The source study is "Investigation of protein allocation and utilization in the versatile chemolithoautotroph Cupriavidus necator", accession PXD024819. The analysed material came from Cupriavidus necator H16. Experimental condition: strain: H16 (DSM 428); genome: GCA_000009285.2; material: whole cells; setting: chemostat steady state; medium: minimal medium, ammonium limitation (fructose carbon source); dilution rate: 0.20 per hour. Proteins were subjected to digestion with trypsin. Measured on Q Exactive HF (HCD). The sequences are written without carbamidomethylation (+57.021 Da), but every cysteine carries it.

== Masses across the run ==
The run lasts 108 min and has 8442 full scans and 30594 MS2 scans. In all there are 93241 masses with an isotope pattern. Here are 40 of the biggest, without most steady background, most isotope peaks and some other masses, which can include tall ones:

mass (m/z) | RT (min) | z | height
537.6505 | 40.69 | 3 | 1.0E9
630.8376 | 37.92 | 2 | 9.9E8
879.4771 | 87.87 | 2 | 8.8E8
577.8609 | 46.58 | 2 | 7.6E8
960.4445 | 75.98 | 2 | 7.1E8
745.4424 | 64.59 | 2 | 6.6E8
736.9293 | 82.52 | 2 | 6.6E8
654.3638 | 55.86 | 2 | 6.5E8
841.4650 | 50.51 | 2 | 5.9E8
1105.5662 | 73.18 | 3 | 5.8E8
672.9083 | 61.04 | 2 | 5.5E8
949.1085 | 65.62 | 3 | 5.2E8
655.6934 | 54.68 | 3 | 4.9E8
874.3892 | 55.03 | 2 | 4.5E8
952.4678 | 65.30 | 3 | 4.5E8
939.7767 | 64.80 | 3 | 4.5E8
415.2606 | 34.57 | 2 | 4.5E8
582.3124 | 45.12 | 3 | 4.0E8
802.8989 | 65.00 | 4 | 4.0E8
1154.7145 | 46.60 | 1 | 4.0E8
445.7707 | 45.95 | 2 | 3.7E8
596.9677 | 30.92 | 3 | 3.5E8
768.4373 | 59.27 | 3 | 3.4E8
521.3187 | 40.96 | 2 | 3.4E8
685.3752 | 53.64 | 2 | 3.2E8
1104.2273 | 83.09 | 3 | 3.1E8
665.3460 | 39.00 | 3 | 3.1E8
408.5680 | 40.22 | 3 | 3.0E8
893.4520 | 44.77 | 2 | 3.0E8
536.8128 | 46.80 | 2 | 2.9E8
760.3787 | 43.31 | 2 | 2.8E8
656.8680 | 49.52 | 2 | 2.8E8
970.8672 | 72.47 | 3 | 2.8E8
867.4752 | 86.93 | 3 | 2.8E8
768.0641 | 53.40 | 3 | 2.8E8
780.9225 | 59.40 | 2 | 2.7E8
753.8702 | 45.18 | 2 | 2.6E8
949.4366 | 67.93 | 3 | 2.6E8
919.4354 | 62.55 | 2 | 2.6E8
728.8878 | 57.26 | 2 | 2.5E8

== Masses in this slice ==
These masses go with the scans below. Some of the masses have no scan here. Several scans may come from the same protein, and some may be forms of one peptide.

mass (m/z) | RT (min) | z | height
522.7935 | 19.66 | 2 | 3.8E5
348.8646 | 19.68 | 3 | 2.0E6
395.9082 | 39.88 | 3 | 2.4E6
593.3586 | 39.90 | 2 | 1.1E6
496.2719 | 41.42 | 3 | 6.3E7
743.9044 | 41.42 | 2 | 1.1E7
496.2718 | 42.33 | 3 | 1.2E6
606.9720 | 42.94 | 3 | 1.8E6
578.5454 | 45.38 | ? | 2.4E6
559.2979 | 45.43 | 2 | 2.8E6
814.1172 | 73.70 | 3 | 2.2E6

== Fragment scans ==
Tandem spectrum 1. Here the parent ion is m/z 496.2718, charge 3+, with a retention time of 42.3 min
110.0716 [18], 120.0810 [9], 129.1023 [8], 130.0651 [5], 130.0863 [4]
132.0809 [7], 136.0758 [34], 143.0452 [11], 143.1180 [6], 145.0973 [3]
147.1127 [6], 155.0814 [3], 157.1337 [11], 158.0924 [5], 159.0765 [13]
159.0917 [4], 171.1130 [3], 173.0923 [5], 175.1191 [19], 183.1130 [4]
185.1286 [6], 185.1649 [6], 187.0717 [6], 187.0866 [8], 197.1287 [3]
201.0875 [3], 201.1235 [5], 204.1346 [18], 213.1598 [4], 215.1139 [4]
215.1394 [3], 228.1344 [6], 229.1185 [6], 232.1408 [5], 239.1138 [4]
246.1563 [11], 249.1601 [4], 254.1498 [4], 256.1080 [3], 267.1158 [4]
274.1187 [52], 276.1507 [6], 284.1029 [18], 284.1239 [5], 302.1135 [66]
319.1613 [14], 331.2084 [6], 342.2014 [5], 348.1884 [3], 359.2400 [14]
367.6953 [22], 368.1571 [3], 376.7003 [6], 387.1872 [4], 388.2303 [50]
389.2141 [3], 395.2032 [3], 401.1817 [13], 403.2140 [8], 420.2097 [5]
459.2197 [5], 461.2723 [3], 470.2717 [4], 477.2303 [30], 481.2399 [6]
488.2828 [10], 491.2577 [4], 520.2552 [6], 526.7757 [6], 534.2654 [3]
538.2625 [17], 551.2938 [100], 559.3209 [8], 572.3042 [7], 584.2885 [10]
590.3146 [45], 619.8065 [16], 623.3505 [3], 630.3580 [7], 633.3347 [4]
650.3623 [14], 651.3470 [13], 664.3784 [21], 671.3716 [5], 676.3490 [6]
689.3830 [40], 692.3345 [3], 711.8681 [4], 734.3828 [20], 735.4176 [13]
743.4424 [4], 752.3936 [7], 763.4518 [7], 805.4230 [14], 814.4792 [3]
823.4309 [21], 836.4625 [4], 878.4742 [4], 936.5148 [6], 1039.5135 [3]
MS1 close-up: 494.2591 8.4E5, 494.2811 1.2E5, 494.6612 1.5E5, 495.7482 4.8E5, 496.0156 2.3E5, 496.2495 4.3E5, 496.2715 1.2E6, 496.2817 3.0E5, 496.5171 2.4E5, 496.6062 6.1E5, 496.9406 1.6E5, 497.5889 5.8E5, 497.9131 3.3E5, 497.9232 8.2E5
Peptide: HTEIGLTAIYGVGR (very strong)
From: Small ribosomal subunit protein uS13 (rpsM, Q0K642)
Interpreted peaks: 175.1191 [y1]; 232.1408 [y2]; 331.2084 [y3]; 388.2303 [y4]; 551.2938 [y5]; 276.1507 [y5++]; 664.3784 [y6]; 735.4176 [y7]; 836.4625 [y8]; 239.1138 [b2]; 368.1571 [b3]; 481.2399 [b4]; 538.2625 [b5]; 651.3470 [b6]; 752.3936 [b7]; 376.7003 [b7++]; 823.4309 [b8]; 936.5148 [b9]; 158.0924 [y1-NH3]; 215.1139 [y2-NH3]; 534.2654 [y5-NH3]; 520.2552 [b5-H2O]; 633.3347 [b6-H2O]; 734.3828 [b7-H2O]; 367.6953 [b7-H2O++]; 805.4230 [b8-H2O]; 403.2140 [b8-H2O++]; 623.3505 [a6]; 143.1180 [IG-CO internal]; 145.0973 [TA-CO internal]; 155.0814 [TA-H2O internal]; 157.1337 [AI-CO internal]; 171.1130 [IG internal]; 173.0923 [TA internal]; 185.1286 [AI internal]; 197.1287 [LT-H2O internal]; 215.1394 [LT internal]; 110.0716 [H immonium]; 136.0758 [Y immonium]

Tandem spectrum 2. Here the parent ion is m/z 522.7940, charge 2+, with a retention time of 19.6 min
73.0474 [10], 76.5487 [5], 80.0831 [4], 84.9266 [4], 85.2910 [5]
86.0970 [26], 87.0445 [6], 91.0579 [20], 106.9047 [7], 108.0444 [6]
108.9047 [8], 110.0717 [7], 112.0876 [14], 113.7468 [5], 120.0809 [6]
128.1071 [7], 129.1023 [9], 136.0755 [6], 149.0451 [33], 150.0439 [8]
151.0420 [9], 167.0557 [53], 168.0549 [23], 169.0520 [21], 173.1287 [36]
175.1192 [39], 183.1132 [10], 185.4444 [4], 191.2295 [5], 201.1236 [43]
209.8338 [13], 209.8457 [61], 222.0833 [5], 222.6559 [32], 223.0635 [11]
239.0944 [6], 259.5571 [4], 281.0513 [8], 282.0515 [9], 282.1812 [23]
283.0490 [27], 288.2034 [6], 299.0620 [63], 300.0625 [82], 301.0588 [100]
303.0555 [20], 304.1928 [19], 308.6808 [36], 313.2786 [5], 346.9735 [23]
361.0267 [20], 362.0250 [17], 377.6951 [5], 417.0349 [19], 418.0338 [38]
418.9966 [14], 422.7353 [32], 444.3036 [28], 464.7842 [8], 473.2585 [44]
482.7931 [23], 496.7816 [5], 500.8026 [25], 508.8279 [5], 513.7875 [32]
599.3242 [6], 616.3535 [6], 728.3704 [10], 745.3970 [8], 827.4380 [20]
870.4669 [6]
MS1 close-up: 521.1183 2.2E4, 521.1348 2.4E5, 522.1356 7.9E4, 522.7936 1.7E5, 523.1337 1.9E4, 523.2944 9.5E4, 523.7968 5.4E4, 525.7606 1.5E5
Peptide: VTVEGDLRR (very strong)
From: Small ribosomal subunit protein uS13 (rpsM, Q0K642)
Interpreted peaks: 175.1192 [y1]; 444.3036 [y3]; 616.3535 [y5]; 308.6808 [y5++]; 745.3970 [y6]; 422.7353 [y7++]; 473.2585 [y8++]; 201.1236 [b2]; 870.4669 [b8]; 599.3242 [y5-NH3]; 728.3704 [y6-NH3]; 827.4380 [y7-NH3]; 183.1132 [b2-H2O]; 282.1812 [b3-H2O]; 173.1287 [a2]; 513.7875 [precursor-H2O++]; 86.0970 [L/I immonium]; 112.0876 [R-NH3 immonium]

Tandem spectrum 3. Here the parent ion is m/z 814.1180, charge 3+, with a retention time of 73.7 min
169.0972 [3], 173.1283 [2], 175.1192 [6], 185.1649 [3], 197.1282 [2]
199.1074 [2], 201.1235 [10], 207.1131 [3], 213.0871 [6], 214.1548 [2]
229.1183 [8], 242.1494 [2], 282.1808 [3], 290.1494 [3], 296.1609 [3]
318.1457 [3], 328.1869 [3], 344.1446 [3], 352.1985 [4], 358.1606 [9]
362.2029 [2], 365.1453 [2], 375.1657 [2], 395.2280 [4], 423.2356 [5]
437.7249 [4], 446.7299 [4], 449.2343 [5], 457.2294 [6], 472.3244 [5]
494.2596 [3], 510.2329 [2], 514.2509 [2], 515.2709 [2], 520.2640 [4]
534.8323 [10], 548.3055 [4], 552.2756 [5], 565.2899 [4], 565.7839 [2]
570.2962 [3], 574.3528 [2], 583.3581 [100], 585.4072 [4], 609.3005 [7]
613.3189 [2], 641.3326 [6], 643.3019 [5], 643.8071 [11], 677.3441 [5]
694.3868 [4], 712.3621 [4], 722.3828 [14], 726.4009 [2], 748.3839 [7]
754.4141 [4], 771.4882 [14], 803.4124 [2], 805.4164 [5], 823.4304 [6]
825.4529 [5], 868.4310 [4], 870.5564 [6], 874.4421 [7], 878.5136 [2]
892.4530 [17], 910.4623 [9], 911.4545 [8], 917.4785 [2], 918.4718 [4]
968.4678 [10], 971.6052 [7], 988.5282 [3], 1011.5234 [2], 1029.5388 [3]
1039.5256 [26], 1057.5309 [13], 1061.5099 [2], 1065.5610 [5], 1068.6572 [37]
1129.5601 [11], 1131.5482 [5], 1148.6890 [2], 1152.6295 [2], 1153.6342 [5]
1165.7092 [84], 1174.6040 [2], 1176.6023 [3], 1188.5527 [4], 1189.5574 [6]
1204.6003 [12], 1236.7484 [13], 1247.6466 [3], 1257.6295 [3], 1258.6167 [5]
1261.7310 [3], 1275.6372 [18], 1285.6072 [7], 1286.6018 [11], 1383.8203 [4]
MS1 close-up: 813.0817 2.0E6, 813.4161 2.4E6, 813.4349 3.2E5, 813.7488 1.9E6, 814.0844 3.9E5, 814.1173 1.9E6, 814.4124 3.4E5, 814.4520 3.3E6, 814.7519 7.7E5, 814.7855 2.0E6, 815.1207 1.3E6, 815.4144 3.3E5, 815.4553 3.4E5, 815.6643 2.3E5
Peptide: TIHAEGITSFFAPPTVWIALLR (very strong)
From: Acyl-CoA synthetase (H16_B0174, Q0K4U9)
Interpreted peaks: 175.1192 [y1]; 472.3244 [y4]; 585.4072 [y5]; 771.4882 [y6]; 870.5564 [y7]; 971.6052 [y8]; 1068.6572 [y9]; 534.8323 [y9++]; 1165.7092 [y10]; 583.3581 [y10++]; 1236.7484 [y11]; 1383.8203 [y12]; 352.1985 [b3]; 423.2356 [b4]; 552.2756 [b5]; 609.3005 [b6]; 722.3828 [b7]; 823.4304 [b8]; 910.4623 [b9]; 1057.5309 [b10]; 1204.6003 [b11]; 1275.6372 [b12]; 1148.6890 [y10-NH3]; 574.3528 [y10-H2O++]; 197.1282 [b2-H2O]; 805.4164 [b8-H2O]; 892.4530 [b9-H2O]; 446.7299 [b9-H2O++]; 1039.5256 [b10-H2O]; 520.2640 [b10-H2O++]; 1257.6295 [b12-H2O]; 1011.5234 [b19-H2O++]; 694.3868 [a7]; 1029.5388 [a10]; 1176.6023 [a11]; 1247.6466 [a12]; 173.1283 [TV-CO internal]; 199.1074 [PT internal]; 201.1235 [TV internal]; 296.1609 [PPT internal]; 395.2280 [PPTV internal]
Another precursor seems to contribute: APDPLAFLVDLPGYGYAEVSGSAK [z=3] - 169.0972 [b2]; 362.2029 [y4]; 449.2343 [y5]; 494.2596 [b5]; 548.3055 [y6]; 677.3441 [y7]; 712.3621 [b7]; 748.3839 [y8]; 825.4529 [b8]; 968.4678 [y10]; 1152.6295 [b11]; 1188.5527 [y12]; 1285.6072 [y13]

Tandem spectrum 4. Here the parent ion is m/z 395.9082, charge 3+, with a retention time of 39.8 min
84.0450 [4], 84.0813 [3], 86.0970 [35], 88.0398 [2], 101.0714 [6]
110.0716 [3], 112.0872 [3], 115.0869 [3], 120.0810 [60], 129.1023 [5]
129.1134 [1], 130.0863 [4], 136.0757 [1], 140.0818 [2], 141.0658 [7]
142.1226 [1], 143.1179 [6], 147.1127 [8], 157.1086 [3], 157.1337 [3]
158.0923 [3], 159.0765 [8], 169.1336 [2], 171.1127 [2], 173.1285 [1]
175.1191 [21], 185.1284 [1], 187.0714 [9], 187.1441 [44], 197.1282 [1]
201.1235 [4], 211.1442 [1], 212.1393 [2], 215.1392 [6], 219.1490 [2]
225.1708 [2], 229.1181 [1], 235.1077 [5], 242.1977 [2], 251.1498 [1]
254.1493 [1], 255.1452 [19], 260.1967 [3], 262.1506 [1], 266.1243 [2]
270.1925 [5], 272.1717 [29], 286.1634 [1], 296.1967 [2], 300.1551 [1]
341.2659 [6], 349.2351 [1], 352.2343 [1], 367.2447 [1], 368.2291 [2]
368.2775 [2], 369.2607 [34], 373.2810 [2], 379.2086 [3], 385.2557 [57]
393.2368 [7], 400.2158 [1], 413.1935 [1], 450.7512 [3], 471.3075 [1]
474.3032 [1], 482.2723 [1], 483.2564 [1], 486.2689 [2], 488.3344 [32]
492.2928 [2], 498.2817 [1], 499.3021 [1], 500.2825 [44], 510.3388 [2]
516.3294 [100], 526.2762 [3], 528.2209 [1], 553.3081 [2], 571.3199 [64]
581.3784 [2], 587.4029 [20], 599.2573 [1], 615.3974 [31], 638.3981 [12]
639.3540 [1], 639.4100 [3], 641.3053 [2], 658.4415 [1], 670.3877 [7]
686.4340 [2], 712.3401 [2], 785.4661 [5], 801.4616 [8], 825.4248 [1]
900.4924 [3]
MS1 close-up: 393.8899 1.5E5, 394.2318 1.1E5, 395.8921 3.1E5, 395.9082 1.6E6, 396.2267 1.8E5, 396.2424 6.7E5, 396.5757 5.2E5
Peptide: RIVFVADLPR (very strong)
From: Acyl-CoA synthetase (H16_B0174, Q0K4U9)
Interpreted peaks: 175.1191 [y1]; 272.1717 [y2]; 385.2557 [y3]; 500.2825 [y4]; 571.3199 [y5]; 286.1634 [y5++]; 670.3877 [y6]; 270.1925 [b2]; 369.2607 [b3]; 516.3294 [b4]; 615.3974 [b5]; 686.4340 [b6]; 801.4616 [b7]; 157.1086 [y1-H2O]; 158.0923 [y1-NH3]; 255.1452 [y2-NH3]; 367.2447 [y3-H2O]; 368.2291 [y3-NH3]; 482.2723 [y4-H2O]; 483.2564 [y4-NH3]; 553.3081 [y5-H2O]; 352.2343 [b3-NH3]; 499.3021 [b4-NH3]; 129.1134 [a1]; 242.1977 [a2]; 341.2659 [a3]; 488.3344 [a4]; 587.4029 [a5]; 658.4415 [a6]; 143.1179 [VA-CO internal]; 159.0765 [AD-CO internal]; 171.1127 [VA internal]; 187.0714 [AD internal]; 201.1235 [DL-CO internal]; 211.1442 [LP internal]; 229.1181 [DL internal]; 300.1551 [ADL internal]; 86.0970 [L/I immonium]; 88.0398 [D immonium]; 112.0872 [R-NH3 immonium]; 120.0810 [F immonium]

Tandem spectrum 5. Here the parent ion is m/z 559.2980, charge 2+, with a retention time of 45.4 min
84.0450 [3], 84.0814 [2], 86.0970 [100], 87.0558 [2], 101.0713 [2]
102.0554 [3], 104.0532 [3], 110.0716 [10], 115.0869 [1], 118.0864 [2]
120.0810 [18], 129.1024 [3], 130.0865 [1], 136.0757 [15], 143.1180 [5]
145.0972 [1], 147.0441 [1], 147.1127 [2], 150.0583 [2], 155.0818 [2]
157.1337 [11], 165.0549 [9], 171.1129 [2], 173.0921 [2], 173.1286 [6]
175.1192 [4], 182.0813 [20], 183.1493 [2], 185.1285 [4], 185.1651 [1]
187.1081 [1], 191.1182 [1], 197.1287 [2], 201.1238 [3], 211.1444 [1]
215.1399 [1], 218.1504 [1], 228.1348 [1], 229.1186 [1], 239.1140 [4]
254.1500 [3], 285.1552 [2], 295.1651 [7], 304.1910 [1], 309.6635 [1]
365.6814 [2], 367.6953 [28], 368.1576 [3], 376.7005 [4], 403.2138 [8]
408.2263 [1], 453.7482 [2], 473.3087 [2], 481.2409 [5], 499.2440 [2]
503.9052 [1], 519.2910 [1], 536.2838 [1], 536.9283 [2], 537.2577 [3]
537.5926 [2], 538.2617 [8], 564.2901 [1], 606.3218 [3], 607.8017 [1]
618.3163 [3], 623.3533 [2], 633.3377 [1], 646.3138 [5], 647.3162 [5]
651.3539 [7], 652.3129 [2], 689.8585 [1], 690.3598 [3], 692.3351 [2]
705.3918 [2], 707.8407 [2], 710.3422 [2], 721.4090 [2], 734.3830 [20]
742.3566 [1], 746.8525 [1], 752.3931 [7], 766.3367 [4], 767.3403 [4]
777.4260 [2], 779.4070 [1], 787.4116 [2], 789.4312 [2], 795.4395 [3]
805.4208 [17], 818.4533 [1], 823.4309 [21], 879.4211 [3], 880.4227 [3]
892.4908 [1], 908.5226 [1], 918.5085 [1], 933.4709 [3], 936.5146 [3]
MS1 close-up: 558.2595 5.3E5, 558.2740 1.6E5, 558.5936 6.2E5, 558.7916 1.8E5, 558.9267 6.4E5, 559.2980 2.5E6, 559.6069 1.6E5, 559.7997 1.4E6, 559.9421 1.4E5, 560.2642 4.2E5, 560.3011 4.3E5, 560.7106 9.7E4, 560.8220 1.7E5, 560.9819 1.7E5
Against scan 1, this peptide measures about 369.21 Da lighter. Recurring here: scan 1's b2, b3, b4, b5, b7, b7++, b8 and b9. Moved by the same mass: scan 1's y5 to 182.0813 (y1 here), y6 to 295.1651 (y2 here).
Peptide: HTEIGLTAIY (very strong)
From: Small ribosomal subunit protein uS13 (rpsM, Q0K642)
Interpreted peaks: 182.0813 [y1]; 295.1651 [y2]; 239.1140 [b2]; 368.1576 [b3]; 481.2409 [b4]; 538.2617 [b5]; 752.3931 [b7]; 376.7005 [b7++]; 823.4309 [b8]; 936.5146 [b9]; 633.3377 [b6-H2O]; 734.3830 [b7-H2O]; 367.6953 [b7-H2O++]; 805.4208 [b8-H2O]; 403.2138 [b8-H2O++]; 918.5085 [b9-H2O]; 795.4395 [a8]; 908.5226 [a9]; 143.1180 [IG-CO internal]; 145.0972 [TA-CO internal]; 155.0818 [TA-H2O internal]; 157.1337 [AI-CO internal]; 171.1129 [IG internal]; 173.0921 [TA internal]; 185.1285 [AI internal]; 197.1287 [LT-H2O internal]; 215.1399 [LT internal]; 84.0450 [E-H2O immonium]; 86.0970 [L/I immonium]; 102.0554 [E immonium]; 110.0716 [H immonium]; 136.0757 [Y immonium]

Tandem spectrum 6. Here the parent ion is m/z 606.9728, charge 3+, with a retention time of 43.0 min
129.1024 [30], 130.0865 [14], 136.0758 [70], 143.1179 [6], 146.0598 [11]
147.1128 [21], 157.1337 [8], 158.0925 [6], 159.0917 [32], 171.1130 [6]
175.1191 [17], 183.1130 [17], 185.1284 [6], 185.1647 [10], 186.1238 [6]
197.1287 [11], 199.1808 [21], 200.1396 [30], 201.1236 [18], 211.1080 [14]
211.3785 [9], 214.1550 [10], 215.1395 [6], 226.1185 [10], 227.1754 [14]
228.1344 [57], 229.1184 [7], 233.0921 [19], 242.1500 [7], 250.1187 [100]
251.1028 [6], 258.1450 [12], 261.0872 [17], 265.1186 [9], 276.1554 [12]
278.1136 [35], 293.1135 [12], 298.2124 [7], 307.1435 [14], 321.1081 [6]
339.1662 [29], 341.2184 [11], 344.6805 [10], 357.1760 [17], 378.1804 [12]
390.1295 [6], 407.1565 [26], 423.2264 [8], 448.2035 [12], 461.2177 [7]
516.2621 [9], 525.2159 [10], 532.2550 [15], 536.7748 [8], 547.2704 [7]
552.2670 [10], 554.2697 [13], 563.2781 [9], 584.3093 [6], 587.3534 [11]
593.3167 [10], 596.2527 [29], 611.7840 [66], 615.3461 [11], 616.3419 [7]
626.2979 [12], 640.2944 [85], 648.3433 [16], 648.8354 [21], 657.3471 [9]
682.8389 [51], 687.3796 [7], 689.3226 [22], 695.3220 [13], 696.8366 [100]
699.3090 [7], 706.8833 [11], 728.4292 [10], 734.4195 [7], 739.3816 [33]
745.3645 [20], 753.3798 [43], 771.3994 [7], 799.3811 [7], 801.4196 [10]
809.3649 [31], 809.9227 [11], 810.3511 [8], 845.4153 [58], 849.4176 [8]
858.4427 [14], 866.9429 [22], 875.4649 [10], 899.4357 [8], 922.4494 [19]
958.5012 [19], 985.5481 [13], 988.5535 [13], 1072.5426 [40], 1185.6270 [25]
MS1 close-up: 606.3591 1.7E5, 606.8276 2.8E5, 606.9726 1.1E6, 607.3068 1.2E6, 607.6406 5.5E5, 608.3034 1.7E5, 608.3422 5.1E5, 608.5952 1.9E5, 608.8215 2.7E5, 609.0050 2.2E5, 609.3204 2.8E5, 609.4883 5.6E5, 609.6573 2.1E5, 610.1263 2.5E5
Peptide: NYEVQINIGVHEFEK (very strong)
From: dihydroneopterin aldolase (folB, Q0KF10)
Interpreted peaks: 147.1128 [y1]; 276.1554 [y2]; 423.2264 [y3]; 552.2670 [y4]; 689.3226 [y5]; 845.4153 [y7]; 958.5012 [y8]; 1072.5426 [y9]; 536.7748 [y9++]; 1185.6270 [y10]; 593.3167 [y10++]; 657.3471 [y11++]; 706.8833 [y12++]; 771.3994 [y13++]; 278.1136 [b2]; 407.1565 [b3]; 129.1024 [y1-H2O]; 130.0865 [y1-NH3]; 258.1450 [y2-H2O]; 584.3093 [y10-H2O++]; 648.3433 [y11-H2O++]; 648.8354 [y11-NH3++]; 261.0872 [b2-NH3]; 390.1295 [b3-NH3]; 250.1187 [a2]; 339.1662 [EVQ-H2O internal]; 341.2184 [VQI internal]; 357.1760 [EVQ internal]; 136.0758 [Y immonium]

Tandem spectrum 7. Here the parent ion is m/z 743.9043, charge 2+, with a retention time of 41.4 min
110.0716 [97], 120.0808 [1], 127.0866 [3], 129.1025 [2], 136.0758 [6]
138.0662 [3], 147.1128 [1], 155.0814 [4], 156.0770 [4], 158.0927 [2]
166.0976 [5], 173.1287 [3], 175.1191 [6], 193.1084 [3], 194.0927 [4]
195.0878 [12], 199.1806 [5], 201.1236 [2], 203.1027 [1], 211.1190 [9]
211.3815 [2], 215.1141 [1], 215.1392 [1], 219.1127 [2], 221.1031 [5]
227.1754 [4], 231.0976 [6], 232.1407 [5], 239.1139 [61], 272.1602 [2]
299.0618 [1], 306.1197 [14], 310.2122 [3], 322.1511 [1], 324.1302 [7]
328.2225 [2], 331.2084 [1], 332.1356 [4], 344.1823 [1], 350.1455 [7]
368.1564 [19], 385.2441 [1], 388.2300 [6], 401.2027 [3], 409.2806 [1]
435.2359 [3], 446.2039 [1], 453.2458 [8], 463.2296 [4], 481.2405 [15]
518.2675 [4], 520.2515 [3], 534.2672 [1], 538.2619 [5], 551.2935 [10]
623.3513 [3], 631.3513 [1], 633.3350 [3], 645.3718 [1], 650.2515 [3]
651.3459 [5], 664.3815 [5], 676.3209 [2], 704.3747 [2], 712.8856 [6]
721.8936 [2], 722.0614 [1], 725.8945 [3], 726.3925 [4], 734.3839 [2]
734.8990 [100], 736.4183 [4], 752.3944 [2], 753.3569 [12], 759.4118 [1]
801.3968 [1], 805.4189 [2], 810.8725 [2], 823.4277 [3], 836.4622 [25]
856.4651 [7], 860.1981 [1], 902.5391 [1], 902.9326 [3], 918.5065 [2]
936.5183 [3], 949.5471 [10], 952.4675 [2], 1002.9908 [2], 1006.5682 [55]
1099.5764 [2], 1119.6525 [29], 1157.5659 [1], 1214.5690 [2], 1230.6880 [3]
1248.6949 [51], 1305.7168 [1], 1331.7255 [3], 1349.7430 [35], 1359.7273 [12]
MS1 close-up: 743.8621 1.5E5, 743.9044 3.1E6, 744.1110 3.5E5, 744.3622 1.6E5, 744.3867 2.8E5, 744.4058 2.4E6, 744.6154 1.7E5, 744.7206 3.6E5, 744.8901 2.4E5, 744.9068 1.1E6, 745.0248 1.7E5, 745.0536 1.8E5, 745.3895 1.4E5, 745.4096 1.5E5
The same neutral mass as scan 1, at another charge. The peaks in common include that scan's b9, y1, y2, y3, y4, y5, y6 and y8.
Peptide: HTEIGLTAIYGVGR (very strong)
From: Small ribosomal subunit protein uS13 (rpsM, Q0K642)
Interpreted peaks: 175.1191 [y1]; 232.1407 [y2]; 331.2084 [y3]; 388.2300 [y4]; 551.2935 [y5]; 664.3815 [y6]; 836.4622 [y8]; 949.5471 [y9]; 1006.5682 [y10]; 1119.6525 [y11]; 1248.6949 [y12]; 1349.7430 [y13]; 239.1139 [b2]; 368.1564 [b3]; 481.2405 [b4]; 538.2619 [b5]; 651.3459 [b6]; 752.3944 [b7]; 823.4277 [b8]; 936.5183 [b9]; 1099.5764 [b10]; 158.0927 [y1-NH3]; 215.1141 [y2-NH3]; 534.2672 [y5-NH3]; 1230.6880 [y12-H2O]; 1331.7255 [y13-H2O]; 221.1031 [b2-H2O]; 350.1455 [b3-H2O]; 463.2296 [b4-H2O]; 520.2515 [b5-H2O]; 633.3350 [b6-H2O]; 734.3839 [b7-H2O]; 805.4189 [b8-H2O]; 918.5065 [b9-H2O]; 211.1190 [a2]; 453.2458 [a4]; 623.3513 [a6]; 734.8990 [precursor-H2O++]; 203.1027 [TE-CO internal]; 215.1392 [LT internal]; 231.0976 [TE internal]; 272.1602 [GLT internal]; 344.1823 [TEI internal]; 385.2441 [IGLT internal]; 401.2027 [TEIG internal]; 110.0716 [H immonium]; 136.0758 [Y immonium]

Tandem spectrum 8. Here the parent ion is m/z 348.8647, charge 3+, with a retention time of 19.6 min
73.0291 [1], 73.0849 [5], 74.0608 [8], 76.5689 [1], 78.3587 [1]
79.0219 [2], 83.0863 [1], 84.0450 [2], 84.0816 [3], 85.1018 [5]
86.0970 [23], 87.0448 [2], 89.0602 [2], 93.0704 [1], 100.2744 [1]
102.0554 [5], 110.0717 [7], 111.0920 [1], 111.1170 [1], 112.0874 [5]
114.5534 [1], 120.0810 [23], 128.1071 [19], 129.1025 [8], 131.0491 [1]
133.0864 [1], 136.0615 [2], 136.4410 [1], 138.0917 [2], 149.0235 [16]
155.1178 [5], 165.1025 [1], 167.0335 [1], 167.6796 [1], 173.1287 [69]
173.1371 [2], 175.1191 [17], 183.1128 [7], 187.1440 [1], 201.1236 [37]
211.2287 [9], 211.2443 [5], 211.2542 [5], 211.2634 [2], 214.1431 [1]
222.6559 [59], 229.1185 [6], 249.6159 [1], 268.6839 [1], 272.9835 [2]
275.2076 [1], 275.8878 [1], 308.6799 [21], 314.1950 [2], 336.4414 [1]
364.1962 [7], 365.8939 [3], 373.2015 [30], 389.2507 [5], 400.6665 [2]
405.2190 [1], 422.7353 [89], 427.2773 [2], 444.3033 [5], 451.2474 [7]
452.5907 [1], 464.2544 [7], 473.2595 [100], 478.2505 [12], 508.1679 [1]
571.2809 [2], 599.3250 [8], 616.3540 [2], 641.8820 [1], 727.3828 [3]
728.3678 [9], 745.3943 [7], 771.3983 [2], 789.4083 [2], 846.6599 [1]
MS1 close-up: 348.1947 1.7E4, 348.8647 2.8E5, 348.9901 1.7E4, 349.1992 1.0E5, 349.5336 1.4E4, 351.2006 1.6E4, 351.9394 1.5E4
Same neutral mass as scan 2, at another charge and at about the same time. The peaks in common include scan 2's b2, y1, y3, y5, y5++, y6, y7++ and y8++.
Peptide: VTVEGDLRR (very strong)
From: Small ribosomal subunit protein uS13 (rpsM, Q0K642)
Interpreted peaks: 175.1191 [y1]; 444.3033 [y3]; 222.6559 [y3++]; 616.3540 [y5]; 308.6799 [y5++]; 745.3943 [y6]; 373.2015 [y6++]; 422.7353 [y7++]; 473.2595 [y8++]; 201.1236 [b2]; 314.1950 [y2-NH3]; 427.2773 [y3-NH3]; 214.1431 [y3-NH3++]; 599.3250 [y5-NH3]; 727.3828 [y6-H2O]; 728.3678 [y6-NH3]; 364.1962 [y6-H2O++]; 464.2544 [y8-H2O++]; 183.1128 [b2-H2O]; 173.1287 [a2]; 229.1185 [VE internal]; 74.0608 [T immonium]; 84.0450 [E-H2O immonium]; 86.0970 [L/I immonium]; 102.0554 [E immonium]; 112.0874 [R-NH3 immonium]

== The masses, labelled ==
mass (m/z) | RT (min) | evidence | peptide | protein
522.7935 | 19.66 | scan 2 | VTVEGDLRR | rpsM
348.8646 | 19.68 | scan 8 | VTVEGDLRR | rpsM
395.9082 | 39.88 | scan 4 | RIVFVADLPR | Acyl-CoA synthetase (Q0K4U9)
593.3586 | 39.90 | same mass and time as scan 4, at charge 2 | RIVFVADLPR | Acyl-CoA synthetase (Q0K4U9)
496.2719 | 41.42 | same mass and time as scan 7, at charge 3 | HTEIGLTAIYGVGR | rpsM
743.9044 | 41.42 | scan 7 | HTEIGLTAIYGVGR | rpsM
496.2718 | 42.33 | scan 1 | HTEIGLTAIYGVGR | rpsM
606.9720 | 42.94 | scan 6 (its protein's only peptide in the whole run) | NYEVQINIGVHEFEK | folB (rests on one peptide)
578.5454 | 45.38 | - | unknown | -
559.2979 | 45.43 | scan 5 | HTEIGLTAIY | rpsM
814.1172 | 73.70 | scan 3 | TIHAEGITSFFAPPTVWIALLR | Acyl-CoA synthetase (Q0K4U9)

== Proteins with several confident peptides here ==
- Scans 1, 2, 5, 7 and 8: 3 peptides of Small ribosomal subunit protein uS13 (rpsM, Q0K642). These scans cover residues 14-27 and 63-71 of its 121 residues.
- Scans 3 and 4: 2 peptides of Acyl-CoA synthetase (H16_B0174, Q0K4U9). These scans cover residues 244-265 and 483-492 of its 513 residues.